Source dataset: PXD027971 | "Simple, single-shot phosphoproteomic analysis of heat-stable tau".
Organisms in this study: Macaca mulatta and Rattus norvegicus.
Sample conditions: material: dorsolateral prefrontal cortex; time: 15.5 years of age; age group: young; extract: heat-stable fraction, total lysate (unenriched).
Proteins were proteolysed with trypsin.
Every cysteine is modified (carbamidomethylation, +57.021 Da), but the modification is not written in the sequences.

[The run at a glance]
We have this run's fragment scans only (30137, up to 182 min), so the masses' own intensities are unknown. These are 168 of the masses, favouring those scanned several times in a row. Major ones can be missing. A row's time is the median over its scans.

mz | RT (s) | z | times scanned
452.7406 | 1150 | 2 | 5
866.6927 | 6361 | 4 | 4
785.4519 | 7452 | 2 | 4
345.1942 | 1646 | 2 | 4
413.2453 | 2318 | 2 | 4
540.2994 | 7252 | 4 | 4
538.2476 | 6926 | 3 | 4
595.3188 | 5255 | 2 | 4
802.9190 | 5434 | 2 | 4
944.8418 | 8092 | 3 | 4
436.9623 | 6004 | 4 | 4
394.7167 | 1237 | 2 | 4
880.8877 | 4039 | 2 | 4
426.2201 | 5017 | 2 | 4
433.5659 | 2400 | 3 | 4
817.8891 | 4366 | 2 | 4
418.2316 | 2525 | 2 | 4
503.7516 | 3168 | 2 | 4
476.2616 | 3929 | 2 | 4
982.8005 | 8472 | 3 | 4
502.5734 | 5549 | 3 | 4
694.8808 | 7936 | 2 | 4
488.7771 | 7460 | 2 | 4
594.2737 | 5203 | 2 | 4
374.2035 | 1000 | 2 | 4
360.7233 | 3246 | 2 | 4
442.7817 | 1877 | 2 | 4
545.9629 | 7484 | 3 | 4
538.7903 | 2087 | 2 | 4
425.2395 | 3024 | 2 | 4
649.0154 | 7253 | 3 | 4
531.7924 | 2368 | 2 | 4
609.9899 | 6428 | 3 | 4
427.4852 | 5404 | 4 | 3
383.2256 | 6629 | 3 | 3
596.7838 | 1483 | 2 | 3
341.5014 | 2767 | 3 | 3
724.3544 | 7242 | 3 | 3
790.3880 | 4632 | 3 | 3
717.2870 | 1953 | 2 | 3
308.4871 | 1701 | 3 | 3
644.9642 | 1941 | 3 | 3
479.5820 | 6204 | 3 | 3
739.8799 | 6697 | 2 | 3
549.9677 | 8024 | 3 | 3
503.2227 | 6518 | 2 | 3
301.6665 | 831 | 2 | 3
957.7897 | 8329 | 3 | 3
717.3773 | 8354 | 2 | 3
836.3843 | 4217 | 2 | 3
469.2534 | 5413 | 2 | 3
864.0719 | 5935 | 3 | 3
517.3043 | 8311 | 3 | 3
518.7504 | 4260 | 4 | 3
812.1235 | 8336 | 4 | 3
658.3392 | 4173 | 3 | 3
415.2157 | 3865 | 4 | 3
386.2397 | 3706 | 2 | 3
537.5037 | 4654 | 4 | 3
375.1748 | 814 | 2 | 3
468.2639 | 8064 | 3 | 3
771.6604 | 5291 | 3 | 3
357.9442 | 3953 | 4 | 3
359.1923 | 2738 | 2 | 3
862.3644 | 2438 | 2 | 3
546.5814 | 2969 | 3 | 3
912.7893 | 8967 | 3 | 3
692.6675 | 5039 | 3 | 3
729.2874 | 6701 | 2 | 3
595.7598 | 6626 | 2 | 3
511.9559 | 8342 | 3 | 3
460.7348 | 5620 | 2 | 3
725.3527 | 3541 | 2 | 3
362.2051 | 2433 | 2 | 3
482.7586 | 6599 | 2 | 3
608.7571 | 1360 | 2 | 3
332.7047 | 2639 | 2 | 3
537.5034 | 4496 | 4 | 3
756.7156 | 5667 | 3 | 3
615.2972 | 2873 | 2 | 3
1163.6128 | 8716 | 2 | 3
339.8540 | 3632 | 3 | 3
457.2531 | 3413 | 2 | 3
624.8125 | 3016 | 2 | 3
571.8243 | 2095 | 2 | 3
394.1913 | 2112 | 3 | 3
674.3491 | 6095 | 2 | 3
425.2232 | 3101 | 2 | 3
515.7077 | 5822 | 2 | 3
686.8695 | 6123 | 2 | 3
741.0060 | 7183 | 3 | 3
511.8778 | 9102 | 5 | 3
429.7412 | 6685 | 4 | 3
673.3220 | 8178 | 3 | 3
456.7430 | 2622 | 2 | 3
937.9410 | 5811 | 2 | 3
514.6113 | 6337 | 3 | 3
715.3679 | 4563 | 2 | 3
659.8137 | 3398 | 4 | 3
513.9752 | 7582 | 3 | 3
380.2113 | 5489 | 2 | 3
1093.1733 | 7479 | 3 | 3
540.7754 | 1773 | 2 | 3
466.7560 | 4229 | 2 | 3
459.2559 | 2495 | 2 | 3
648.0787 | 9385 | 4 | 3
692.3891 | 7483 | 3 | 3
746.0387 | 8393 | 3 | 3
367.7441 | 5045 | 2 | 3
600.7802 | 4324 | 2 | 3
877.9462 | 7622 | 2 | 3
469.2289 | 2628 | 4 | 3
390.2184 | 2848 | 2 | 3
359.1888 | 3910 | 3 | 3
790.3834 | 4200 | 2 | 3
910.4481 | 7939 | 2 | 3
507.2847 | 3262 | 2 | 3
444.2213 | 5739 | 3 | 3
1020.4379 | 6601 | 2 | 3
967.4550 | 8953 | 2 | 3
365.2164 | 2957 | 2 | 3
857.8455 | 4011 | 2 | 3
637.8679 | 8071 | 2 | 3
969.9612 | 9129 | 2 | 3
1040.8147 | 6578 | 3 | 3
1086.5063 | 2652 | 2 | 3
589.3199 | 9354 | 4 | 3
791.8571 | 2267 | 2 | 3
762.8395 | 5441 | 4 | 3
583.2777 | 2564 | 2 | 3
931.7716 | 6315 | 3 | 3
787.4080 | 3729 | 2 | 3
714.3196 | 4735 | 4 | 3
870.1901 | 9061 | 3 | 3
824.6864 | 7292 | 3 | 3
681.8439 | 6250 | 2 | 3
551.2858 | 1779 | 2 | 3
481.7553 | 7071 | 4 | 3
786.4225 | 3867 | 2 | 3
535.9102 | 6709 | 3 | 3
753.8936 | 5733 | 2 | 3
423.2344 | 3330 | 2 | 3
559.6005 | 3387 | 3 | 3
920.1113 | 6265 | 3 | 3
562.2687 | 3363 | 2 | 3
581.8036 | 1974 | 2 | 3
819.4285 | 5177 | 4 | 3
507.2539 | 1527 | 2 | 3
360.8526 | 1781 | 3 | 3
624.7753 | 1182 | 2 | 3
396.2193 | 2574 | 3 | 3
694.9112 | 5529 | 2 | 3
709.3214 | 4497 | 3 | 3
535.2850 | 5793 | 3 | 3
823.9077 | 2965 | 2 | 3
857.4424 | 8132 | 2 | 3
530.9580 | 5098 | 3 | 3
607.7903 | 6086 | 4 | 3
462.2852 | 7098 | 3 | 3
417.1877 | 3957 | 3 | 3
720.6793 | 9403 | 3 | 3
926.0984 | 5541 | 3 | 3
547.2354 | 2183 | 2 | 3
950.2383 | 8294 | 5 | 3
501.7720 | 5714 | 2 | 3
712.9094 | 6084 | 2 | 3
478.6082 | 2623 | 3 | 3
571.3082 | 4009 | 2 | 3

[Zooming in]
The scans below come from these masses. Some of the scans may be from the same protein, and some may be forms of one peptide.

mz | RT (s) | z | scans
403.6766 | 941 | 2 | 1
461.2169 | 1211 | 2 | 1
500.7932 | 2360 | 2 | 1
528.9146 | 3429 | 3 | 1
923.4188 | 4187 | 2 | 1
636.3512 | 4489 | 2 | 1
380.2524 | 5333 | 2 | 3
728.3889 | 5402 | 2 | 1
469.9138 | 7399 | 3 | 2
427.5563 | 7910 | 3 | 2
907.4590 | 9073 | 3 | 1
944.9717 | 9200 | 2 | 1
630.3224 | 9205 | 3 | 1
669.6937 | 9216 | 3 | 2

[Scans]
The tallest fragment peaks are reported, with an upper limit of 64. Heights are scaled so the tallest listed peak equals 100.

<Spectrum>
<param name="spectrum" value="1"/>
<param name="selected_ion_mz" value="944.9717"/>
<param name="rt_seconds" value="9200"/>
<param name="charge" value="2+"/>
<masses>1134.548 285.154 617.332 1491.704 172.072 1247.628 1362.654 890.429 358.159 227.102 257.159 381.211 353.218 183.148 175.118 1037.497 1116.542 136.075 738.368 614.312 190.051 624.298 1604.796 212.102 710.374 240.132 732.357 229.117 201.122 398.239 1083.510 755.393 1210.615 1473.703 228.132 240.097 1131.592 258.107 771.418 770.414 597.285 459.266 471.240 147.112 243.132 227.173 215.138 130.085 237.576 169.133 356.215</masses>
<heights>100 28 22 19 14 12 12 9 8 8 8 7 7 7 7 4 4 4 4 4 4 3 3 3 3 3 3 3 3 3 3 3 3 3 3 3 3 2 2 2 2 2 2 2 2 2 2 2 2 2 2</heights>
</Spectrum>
Suggested sequence: GNLLEDLPFGTDGTGNIR (confidence 0.99)
Source protein: Adhesion G protein-coupled receptor A1 (ADGRA1, A0A5F8AGH8)
Interpreted peaks: 172.072 -> b2 | 175.118 -> y1 | 201.122 -> int(DL-CO) | 215.138 -> int(LE-CO) | 227.173 -> int(LL) | 228.132 -> int(NL) | 229.117 -> int(DL) | 243.132 -> int(LE) | 257.159 -> a3 | 285.154 -> b3 | 356.215 -> int(LLE) | 358.159 -> int(LED) | 381.211 -> b4-NH3 | 398.239 -> b4 | 459.266 -> y4 | 471.240 -> int(LLED) | 617.332 -> y6 | 624.298 -> b6-H2O | 732.357 -> y7 | 738.368 -> b7-NH3 | 755.393 -> b7 | 890.429 -> y9 | 1037.497 -> y10 | 1116.542 -> y11-H2O | 1134.548 -> y11 | 1247.628 -> y12 | 1362.654 -> y13 | 1473.703 -> y14-H2O | 1491.704 -> y14 | 1604.796 -> y15

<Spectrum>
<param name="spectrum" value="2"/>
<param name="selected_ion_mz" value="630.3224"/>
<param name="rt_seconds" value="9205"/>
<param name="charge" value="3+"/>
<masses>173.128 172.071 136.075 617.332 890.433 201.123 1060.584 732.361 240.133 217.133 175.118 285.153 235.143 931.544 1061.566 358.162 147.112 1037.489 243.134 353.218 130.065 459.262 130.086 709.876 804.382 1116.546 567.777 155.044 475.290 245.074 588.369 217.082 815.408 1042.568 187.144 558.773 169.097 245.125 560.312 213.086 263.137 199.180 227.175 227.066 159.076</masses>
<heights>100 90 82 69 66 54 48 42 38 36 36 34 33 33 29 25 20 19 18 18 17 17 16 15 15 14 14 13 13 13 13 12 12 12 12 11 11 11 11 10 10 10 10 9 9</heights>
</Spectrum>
Same neutral mass as scan 1, in a different charge state and at about the same time. Recurring here: that scan's b2, b3, y1, y4, y6, y7, y9 and y10.
Suggested sequence: GNLLEDLPFGTDGTGNIR (confidence 0.90)
Source protein: Adhesion G protein-coupled receptor A1 (ADGRA1, A0A5F8AGH8)
Interpreted peaks: 155.044 -> b2-NH3 | 172.071 -> b2 | 175.118 -> y1 | 285.153 -> b3 | 358.162 -> int(LED) | 459.262 -> y4 | 558.773 -> y11-H2O 2+ | 560.312 -> y5 | 567.777 -> y11 2+ | 617.332 -> y6 | 732.361 -> y7 | 815.408 -> y8-H2O | 890.433 -> y9 | 1037.489 -> y10 | 1116.546 -> y11-H2O

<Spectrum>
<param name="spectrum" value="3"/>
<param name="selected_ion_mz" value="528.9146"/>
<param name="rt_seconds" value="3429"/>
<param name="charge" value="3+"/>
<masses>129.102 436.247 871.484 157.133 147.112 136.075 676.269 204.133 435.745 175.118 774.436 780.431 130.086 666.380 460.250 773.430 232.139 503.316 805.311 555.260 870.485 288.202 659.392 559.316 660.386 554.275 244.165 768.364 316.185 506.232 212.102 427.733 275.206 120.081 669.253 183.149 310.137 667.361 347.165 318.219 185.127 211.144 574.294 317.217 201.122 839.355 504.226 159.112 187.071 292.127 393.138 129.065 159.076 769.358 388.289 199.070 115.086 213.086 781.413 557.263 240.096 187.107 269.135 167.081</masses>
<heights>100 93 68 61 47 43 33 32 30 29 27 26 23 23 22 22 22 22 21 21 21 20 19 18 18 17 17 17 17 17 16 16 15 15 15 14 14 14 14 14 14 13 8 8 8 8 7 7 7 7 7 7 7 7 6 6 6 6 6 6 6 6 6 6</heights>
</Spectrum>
Suggested sequence: M(ox)RAEDGENYDIKK (confidence 0.99)
Source protein: Tubulin-specific chaperone A (TBCA, H9EXE9)
Interpreted peaks: 129.102 -> y1-H2O | 130.086 -> y1-NH3 | 136.075 -> Imm-Y | 147.112 -> y1 | 275.206 -> y2 | 388.289 -> y3 | 393.138 -> int(NYD) | 503.316 -> y4 | 504.226 -> b4 | 666.380 -> y5 | 676.269 -> b6 | 805.311 -> b7

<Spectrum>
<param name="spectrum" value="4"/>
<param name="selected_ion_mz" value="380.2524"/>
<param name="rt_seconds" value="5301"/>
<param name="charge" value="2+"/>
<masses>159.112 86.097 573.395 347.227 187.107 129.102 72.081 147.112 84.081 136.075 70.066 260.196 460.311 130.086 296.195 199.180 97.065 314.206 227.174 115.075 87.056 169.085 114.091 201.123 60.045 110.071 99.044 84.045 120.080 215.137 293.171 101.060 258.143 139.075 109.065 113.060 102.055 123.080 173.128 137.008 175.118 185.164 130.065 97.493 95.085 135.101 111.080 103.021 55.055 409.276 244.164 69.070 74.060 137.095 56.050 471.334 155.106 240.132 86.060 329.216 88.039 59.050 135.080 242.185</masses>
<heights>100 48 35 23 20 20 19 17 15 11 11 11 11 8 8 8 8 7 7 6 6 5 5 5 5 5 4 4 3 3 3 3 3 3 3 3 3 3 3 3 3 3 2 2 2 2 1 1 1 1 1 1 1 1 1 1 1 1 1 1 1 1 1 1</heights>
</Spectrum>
Suggested sequence: SVLISLK (confidence 0.80)
Source protein: Clathrin light chain (CLTA, A0A1D5RAM5), if the peptide is right
Interpreted peaks: 60.045 -> a1 | 72.081 -> Imm-V | 84.081 -> Imm-K-NH3 | 86.097 -> Imm-L/I | 129.102 -> y1-H2O | 130.086 -> y1-NH3 | 147.112 -> y1 | 159.112 -> a2 | 173.128 -> int(IS-CO) | 187.107 -> b2 | 199.180 -> int(LI-CO) | 201.123 -> int(IS) | 227.174 -> int(LI) | 242.185 -> y2-H2O | 260.196 -> y2 | 296.195 -> int(LIS-H2O) | 314.206 -> int(LIS) | 329.216 -> y3-H2O | 347.227 -> y3 | 460.311 -> y4 | 573.395 -> y5

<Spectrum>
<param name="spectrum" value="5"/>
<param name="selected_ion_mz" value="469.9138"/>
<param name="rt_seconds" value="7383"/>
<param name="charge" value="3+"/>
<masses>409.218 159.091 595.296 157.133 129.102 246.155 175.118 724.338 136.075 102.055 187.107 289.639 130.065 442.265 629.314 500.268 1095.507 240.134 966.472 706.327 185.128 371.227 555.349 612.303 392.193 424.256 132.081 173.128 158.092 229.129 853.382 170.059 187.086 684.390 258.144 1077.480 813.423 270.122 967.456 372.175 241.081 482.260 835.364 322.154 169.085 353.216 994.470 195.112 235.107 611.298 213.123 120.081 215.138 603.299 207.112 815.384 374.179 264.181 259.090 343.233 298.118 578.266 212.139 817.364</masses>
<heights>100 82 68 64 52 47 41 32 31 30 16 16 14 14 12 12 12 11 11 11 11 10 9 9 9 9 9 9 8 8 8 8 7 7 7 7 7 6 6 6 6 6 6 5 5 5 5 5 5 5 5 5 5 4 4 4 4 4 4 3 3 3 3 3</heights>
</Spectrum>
Suggested sequence: AIKELEEWYAR (confidence 0.99)
Source protein: Clathrin light chain (CLTA, A0A1D5RAM5)
Interpreted peaks: 102.055 -> Imm-E | 136.075 -> Imm-Y | 157.133 -> a2 | 158.092 -> y1-NH3 | 159.091 -> Imm-W | 175.118 -> y1 | 185.128 -> b2 | 207.112 -> int(YA-CO) | 213.123 -> b4-NH3 2+ | 229.129 -> y2-NH3 | 235.107 -> int(YA) | 240.134 -> int(KE-H2O) | 241.081 -> int(EE-H2O) | 246.155 -> y2 | 258.144 -> int(KE) | 259.090 -> int(EE) | 289.639 -> y4-NH3 2+ | 353.216 -> int(IKE-H2O) | 371.227 -> int(IKE) | 372.175 -> int(ELE) | 392.193 -> y3-NH3 | 409.218 -> y3 | 424.256 -> b4-H2O | 442.265 -> b4 | 500.268 -> int(KELE) | 555.349 -> b5 | 578.266 -> y4-NH3 | 595.296 -> y4 | 603.299 -> y9-H2O 2+ | 612.303 -> y9 2+ | 684.390 -> b6 | 706.327 -> y5-H2O | 724.338 -> y5 | 835.364 -> y6-H2O | 853.382 -> y6 | 966.472 -> y7 | 1095.507 -> y8

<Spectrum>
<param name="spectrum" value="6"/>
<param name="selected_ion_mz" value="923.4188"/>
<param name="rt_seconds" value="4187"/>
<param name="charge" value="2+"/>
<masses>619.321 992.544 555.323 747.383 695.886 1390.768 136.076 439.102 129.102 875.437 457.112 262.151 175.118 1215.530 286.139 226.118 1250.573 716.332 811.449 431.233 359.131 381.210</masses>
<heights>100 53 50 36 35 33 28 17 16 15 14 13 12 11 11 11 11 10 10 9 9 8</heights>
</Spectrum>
Suggested sequence: GSYNSSNNFQQPLM(ox)SR (confidence 0.90)
Source protein: G protein-coupled receptor 158 (GPR158, F7H1N3)
Interpreted peaks: 136.076 -> Imm-Y | 175.118 -> y1 | 226.118 -> int(QP) | 262.151 -> y2 | 555.323 -> y5-CH4SO | 619.321 -> y5 | 747.383 -> y6 | 875.437 -> y7 | 1250.573 -> y10

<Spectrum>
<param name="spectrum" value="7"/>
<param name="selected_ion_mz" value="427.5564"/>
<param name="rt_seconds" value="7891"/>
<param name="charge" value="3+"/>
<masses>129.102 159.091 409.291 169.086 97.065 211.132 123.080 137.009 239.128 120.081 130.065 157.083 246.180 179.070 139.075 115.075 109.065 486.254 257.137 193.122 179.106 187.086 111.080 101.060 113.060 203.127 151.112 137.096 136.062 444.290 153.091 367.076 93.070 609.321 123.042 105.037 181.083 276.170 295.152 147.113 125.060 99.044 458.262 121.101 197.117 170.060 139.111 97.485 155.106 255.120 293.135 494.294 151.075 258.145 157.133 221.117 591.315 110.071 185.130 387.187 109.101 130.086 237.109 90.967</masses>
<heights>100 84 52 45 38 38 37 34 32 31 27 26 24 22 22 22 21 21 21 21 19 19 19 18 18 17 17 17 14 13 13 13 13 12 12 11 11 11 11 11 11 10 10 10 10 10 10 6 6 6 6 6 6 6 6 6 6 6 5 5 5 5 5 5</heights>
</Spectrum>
Suggested sequence: KEEVWDTFKV (confidence 0.99)
Source protein: G protein-coupled receptor 158 (GPR158, F7H1N3)
Interpreted peaks: 120.081 -> Imm-F | 159.091 -> Imm-W | 246.180 -> y2 | 258.145 -> b2 | 387.187 -> b3 | 458.262 -> a4 | 486.254 -> b4 | 494.294 -> y4 | 591.315 -> y5-H2O | 609.321 -> y5

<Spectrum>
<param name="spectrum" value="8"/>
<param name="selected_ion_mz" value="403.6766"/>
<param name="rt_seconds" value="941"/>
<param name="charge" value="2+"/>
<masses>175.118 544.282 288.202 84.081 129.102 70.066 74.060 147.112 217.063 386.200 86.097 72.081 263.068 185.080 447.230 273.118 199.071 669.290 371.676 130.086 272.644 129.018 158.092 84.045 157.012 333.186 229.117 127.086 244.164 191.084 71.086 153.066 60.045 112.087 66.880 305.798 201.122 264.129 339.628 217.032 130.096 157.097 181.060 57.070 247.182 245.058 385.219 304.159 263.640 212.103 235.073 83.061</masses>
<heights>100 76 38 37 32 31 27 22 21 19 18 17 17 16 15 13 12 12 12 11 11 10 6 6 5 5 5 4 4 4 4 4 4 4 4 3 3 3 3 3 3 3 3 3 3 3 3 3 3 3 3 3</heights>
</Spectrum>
Suggested sequence: M(ox)DPNTGR (confidence 0.55)
Source protein: Heterogeneous nuclear ribonucleoprotein A/B (HNRNPAB, H9YVR7), if the peptide is right
Interpreted peaks: 70.066 -> Imm-P | 74.060 -> Imm-T | 112.087 -> Imm-R-NH3 | 158.092 -> y1-NH3 | 175.118 -> y1 | 199.071 -> b2-CH4SO | 212.103 -> int(PN) | 235.073 -> a2 | 245.058 -> b2-H2O | 263.068 -> b2 | 263.640 -> y5-H2O 2+ | 264.129 -> y5-NH3 2+ | 272.644 -> y5 2+ | 273.118 -> int(NTG) | 333.186 -> y3 | 371.676 -> parent-CH4SO 2+ | 447.230 -> y4 | 544.282 -> y5

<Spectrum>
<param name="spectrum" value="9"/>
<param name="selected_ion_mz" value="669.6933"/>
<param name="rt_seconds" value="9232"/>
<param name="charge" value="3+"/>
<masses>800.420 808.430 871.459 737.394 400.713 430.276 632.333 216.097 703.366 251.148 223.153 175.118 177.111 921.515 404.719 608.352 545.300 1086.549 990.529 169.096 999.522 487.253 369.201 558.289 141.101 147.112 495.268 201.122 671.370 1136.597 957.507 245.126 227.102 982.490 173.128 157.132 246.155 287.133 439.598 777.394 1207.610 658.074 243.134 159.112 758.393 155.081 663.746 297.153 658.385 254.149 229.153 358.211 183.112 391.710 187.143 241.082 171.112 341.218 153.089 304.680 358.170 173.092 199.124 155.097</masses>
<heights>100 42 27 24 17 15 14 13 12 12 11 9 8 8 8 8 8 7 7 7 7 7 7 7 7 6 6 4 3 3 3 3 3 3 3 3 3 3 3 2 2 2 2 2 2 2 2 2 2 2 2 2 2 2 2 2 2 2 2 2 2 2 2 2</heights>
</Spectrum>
Suggested sequence: HLPFLEALSQAPASDALAR (confidence 0.99)
Source protein: Protein tyrosine phosphatase receptor type N2 (PTPRN2, F6UWH5)
Interpreted peaks: 141.101 -> int(AP-CO) | 169.096 -> int(AP) | 173.128 -> int(LS-CO) | 175.118 -> y1 | 183.112 -> int(LS-H2O) | 201.122 -> int(LS) | 216.097 -> int(SQ) | 223.153 -> a2 | 243.134 -> int(LE) | 245.126 -> int(PF) | 246.155 -> y2 | 251.148 -> b2 | 287.133 -> int(SQA) | 297.153 -> int(QAP) | 304.680 -> b5 2+ | 358.211 -> int(LPF) | 369.201 -> b6 2+ | 391.710 -> y8-H2O 2+ | 400.713 -> y8 2+ | 404.719 -> b7 2+ | 430.276 -> y4 | 487.253 -> int(PFLE) | 495.268 -> b4 | 545.300 -> y5 | 558.289 -> int(PFLEA) | 608.352 -> b5 | 632.333 -> y6 | 671.370 -> int(PFLEAL) | 703.366 -> y7 | 737.394 -> b6 | 800.420 -> y8 | 808.430 -> b7 | 871.459 -> y9 | 921.515 -> b8 | 982.490 -> y10-NH3 | 990.529 -> b9-H2O | 999.522 -> y10 | 1086.549 -> y11 | 1136.597 -> b10

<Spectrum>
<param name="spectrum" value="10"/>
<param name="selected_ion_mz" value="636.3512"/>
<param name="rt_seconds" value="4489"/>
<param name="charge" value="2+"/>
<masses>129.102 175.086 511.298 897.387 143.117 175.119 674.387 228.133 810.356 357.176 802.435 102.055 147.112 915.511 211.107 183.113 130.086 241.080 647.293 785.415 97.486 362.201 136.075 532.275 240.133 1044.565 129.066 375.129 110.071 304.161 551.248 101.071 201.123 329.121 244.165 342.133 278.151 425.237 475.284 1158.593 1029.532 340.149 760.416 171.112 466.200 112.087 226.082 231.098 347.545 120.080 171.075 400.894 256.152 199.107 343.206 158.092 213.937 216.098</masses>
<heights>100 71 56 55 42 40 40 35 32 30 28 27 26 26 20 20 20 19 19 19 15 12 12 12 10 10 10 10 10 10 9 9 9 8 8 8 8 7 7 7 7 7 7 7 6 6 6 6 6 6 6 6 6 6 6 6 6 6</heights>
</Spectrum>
Suggested sequence: LNELQAQLSQK (confidence 0.99)
Source protein: Nuclear mitotic apparatus protein 1 (NUMA1, A0A5F7ZZM6)
Interpreted peaks: 101.071 -> Imm-Q | 102.055 -> Imm-E | 129.102 -> y1-H2O | 130.086 -> y1-NH3 | 147.112 -> y1 | 211.107 -> b2-NH3 | 228.133 -> b2 | 340.149 -> b3-NH3 | 357.176 -> b3 | 362.201 -> y3 | 475.284 -> y4 | 674.387 -> y6 | 785.415 -> y7-NH3 | 802.435 -> y7 | 915.511 -> y8 | 1044.565 -> y9 | 1158.593 -> y10

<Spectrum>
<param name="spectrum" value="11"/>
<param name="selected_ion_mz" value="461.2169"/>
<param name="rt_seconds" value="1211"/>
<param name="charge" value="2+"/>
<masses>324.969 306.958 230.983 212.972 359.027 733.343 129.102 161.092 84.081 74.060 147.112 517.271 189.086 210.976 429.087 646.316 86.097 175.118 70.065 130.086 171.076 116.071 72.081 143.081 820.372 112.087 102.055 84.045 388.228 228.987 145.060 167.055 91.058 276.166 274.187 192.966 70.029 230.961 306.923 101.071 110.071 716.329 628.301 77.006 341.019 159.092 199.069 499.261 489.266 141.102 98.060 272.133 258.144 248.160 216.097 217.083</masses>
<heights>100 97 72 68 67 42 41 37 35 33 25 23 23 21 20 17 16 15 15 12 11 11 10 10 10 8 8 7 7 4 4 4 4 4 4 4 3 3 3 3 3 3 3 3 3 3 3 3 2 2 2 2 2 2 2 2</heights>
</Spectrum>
Suggested sequence: TSSEENVR (confidence 0.99)
Source protein: G protein-coupled receptor 158 (GPR158, F7H1N3)
Interpreted peaks: 72.081 -> Imm-V | 74.060 -> a1 | 84.045 -> Imm-E-H2O | 102.055 -> Imm-E | 112.087 -> Imm-R-NH3 | 161.092 -> a2 | 171.076 -> b2-H2O | 175.118 -> y1 | 189.086 -> b2 | 274.187 -> y2 | 388.228 -> y3 | 499.261 -> y4-H2O | 517.271 -> y4 | 628.301 -> y5-H2O | 646.316 -> y5 | 733.343 -> y6 | 820.372 -> y7

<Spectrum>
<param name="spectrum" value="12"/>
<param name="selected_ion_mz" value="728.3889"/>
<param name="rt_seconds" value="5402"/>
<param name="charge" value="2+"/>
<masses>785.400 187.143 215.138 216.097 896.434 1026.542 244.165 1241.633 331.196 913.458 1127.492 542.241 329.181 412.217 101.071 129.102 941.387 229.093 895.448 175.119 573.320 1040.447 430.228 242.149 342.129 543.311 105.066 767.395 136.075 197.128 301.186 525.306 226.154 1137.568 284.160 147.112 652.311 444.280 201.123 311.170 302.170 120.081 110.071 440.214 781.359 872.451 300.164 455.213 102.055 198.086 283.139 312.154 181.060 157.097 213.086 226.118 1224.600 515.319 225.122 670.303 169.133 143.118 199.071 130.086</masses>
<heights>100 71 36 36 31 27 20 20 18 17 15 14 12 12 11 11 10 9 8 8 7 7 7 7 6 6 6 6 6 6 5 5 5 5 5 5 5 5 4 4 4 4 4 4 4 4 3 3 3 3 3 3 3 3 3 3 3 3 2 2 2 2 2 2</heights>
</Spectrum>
Suggested sequence: TLSQLQPDELSPK (confidence 0.99)
Source protein: Protein tyrosine phosphatase receptor type N2 (PTPRN2, F6UWH5)
Interpreted peaks: 101.071 -> Imm-Q | 102.055 -> Imm-E | 129.102 -> y1-H2O | 130.086 -> y1-NH3 | 147.112 -> y1 | 187.143 -> a2 | 197.128 -> b2-H2O | 198.086 -> int(SQ-H2O) | 201.123 -> int(LS) | 213.086 -> int(PD) | 215.138 -> b2 | 216.097 -> int(SQ) | 226.118 -> int(QP) | 226.154 -> y2-H2O | 242.149 -> int(QL) | 244.165 -> y2 | 284.160 -> b3-H2O | 302.170 -> b3 | 311.170 -> int(LSQ-H2O) | 329.181 -> int(LSQ) | 331.196 -> y3 | 342.129 -> int(PDE) | 412.217 -> b4-H2O | 430.228 -> b4 | 444.280 -> y4 | 455.213 -> int(PDEL) | 515.319 -> a5 | 525.306 -> b5-H2O | 542.241 -> int(PDELS) | 543.311 -> b5 | 573.320 -> y5 | 767.395 -> y7-H2O | 785.400 -> y7 | 895.448 -> y8-H2O | 896.434 -> y8-NH3 | 913.458 -> y8 | 1026.542 -> y9 | 1137.568 -> y10-NH3 | 1224.600 -> y11-NH3 | 1241.633 -> y11

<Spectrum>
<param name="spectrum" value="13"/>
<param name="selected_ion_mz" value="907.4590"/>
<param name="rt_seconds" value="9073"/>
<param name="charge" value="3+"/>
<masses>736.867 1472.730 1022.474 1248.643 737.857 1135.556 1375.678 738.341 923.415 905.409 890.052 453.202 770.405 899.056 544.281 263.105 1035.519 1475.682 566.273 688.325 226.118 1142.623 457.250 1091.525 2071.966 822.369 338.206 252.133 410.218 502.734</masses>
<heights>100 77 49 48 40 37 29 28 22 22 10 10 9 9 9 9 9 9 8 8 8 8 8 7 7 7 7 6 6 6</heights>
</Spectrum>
Suggested sequence: PPPGEESQTVILPPGWQSYLSPQGR (confidence 0.90)
Source protein: Growth arrest-specific protein 7 (EGK_08192, G7NIR5)
Interpreted peaks: 226.118 -> int(PQ) | 252.133 -> int(PPG) | 457.250 -> y4 | 544.281 -> y5 | 566.273 -> int(PPGWQ) | 736.867 -> y13 2+ | 822.369 -> b8 | 905.409 -> b9-H2O | 923.415 -> b9 | 1022.474 -> b10 | 1035.519 -> y9 | 1135.556 -> b11 | 1248.643 -> b12 | 1375.678 -> y12 | 1472.730 -> y13

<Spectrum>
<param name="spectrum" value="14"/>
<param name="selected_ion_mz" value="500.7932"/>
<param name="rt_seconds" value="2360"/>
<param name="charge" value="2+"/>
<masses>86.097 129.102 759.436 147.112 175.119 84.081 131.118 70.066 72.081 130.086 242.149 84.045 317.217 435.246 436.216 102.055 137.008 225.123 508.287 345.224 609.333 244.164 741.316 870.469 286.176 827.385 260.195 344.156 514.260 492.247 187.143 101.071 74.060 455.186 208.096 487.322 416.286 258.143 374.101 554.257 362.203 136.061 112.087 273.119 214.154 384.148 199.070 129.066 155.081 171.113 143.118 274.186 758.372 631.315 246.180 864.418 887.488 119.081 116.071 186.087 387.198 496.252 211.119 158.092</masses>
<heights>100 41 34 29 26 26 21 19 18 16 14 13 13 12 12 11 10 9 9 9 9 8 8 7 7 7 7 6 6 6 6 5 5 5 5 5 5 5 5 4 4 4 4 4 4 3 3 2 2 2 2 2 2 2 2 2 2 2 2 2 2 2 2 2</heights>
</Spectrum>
Suggested sequence: IQGSQAVAVK (confidence 0.99)
Source protein: Podocalyxin (PODXL, A0A5F7ZB91)
Interpreted peaks: 72.081 -> Imm-V | 84.045 -> Imm-Q-NH3 | 84.081 -> Imm-K-NH3 | 86.097 -> Imm-L/I | 101.071 -> Imm-Q | 129.102 -> y1-H2O | 130.086 -> y1-NH3 | 143.118 -> int(AV-CO) | 147.112 -> y1 | 158.092 -> int(QG-CO) | 171.113 -> int(AV) | 186.087 -> int(QG) | 214.154 -> a2 | 225.123 -> b2-NH3 | 242.149 -> b2 | 244.164 -> y5 2+ | 246.180 -> y2 | 273.119 -> int(QGS) | 317.217 -> y3 | 344.156 -> int(GSQA) | 416.286 -> y4 | 435.246 -> y9-H2O 2+ | 487.322 -> y5 | 496.252 -> b5-H2O | 514.260 -> b5 | 759.436 -> y8 | 870.469 -> y9-NH3 | 887.488 -> y9

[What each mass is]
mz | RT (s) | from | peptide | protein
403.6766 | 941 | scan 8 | M(ox)DPNTGR (uncertain) | HNRNPAB, if the peptide is right
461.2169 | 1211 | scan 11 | TSSEENVR | GPR158
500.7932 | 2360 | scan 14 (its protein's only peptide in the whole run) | IQGSQAVAVK | PODXL (rests on one peptide)
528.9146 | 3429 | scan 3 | M(ox)RAEDGENYDIKK | TBCA
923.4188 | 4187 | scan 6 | GSYNSSNNFQQPLM(ox)SR | GPR158
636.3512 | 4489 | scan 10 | LNELQAQLSQK | NUMA1
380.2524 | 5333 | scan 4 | SVLISLK (uncertain) | CLTA, if the peptide is right
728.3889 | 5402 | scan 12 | TLSQLQPDELSPK | PTPRN2
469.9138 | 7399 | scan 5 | AIKELEEWYAR | CLTA
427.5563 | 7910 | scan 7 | KEEVWDTFKV | GPR158
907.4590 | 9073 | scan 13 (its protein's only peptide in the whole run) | PPPGEESQTVILPPGWQSYLSPQGR | Growth arrest-specific protein 7 (G7NIR5) (rests on one peptide)
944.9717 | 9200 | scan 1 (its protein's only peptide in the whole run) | GNLLEDLPFGTDGTGNIR | ADGRA1 (rests on one peptide)
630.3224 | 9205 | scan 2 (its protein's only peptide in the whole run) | GNLLEDLPFGTDGTGNIR | ADGRA1 (rests on one peptide)
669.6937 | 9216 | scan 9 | HLPFLEALSQAPASDALAR | PTPRN2

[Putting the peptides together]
- Scans 6, 7 and 11: 3 peptides of G protein-coupled receptor 158 (GPR158, F7H1N3). These scans cover residues 1144-1167 and 1205-1214 of its 1214 residues.
- Scans 9 and 12: 2 peptides of Protein tyrosine phosphatase receptor type N2 (PTPRN2, F6UWH5). These scans cover residues 154-172 and 220-232 of its 1015 residues.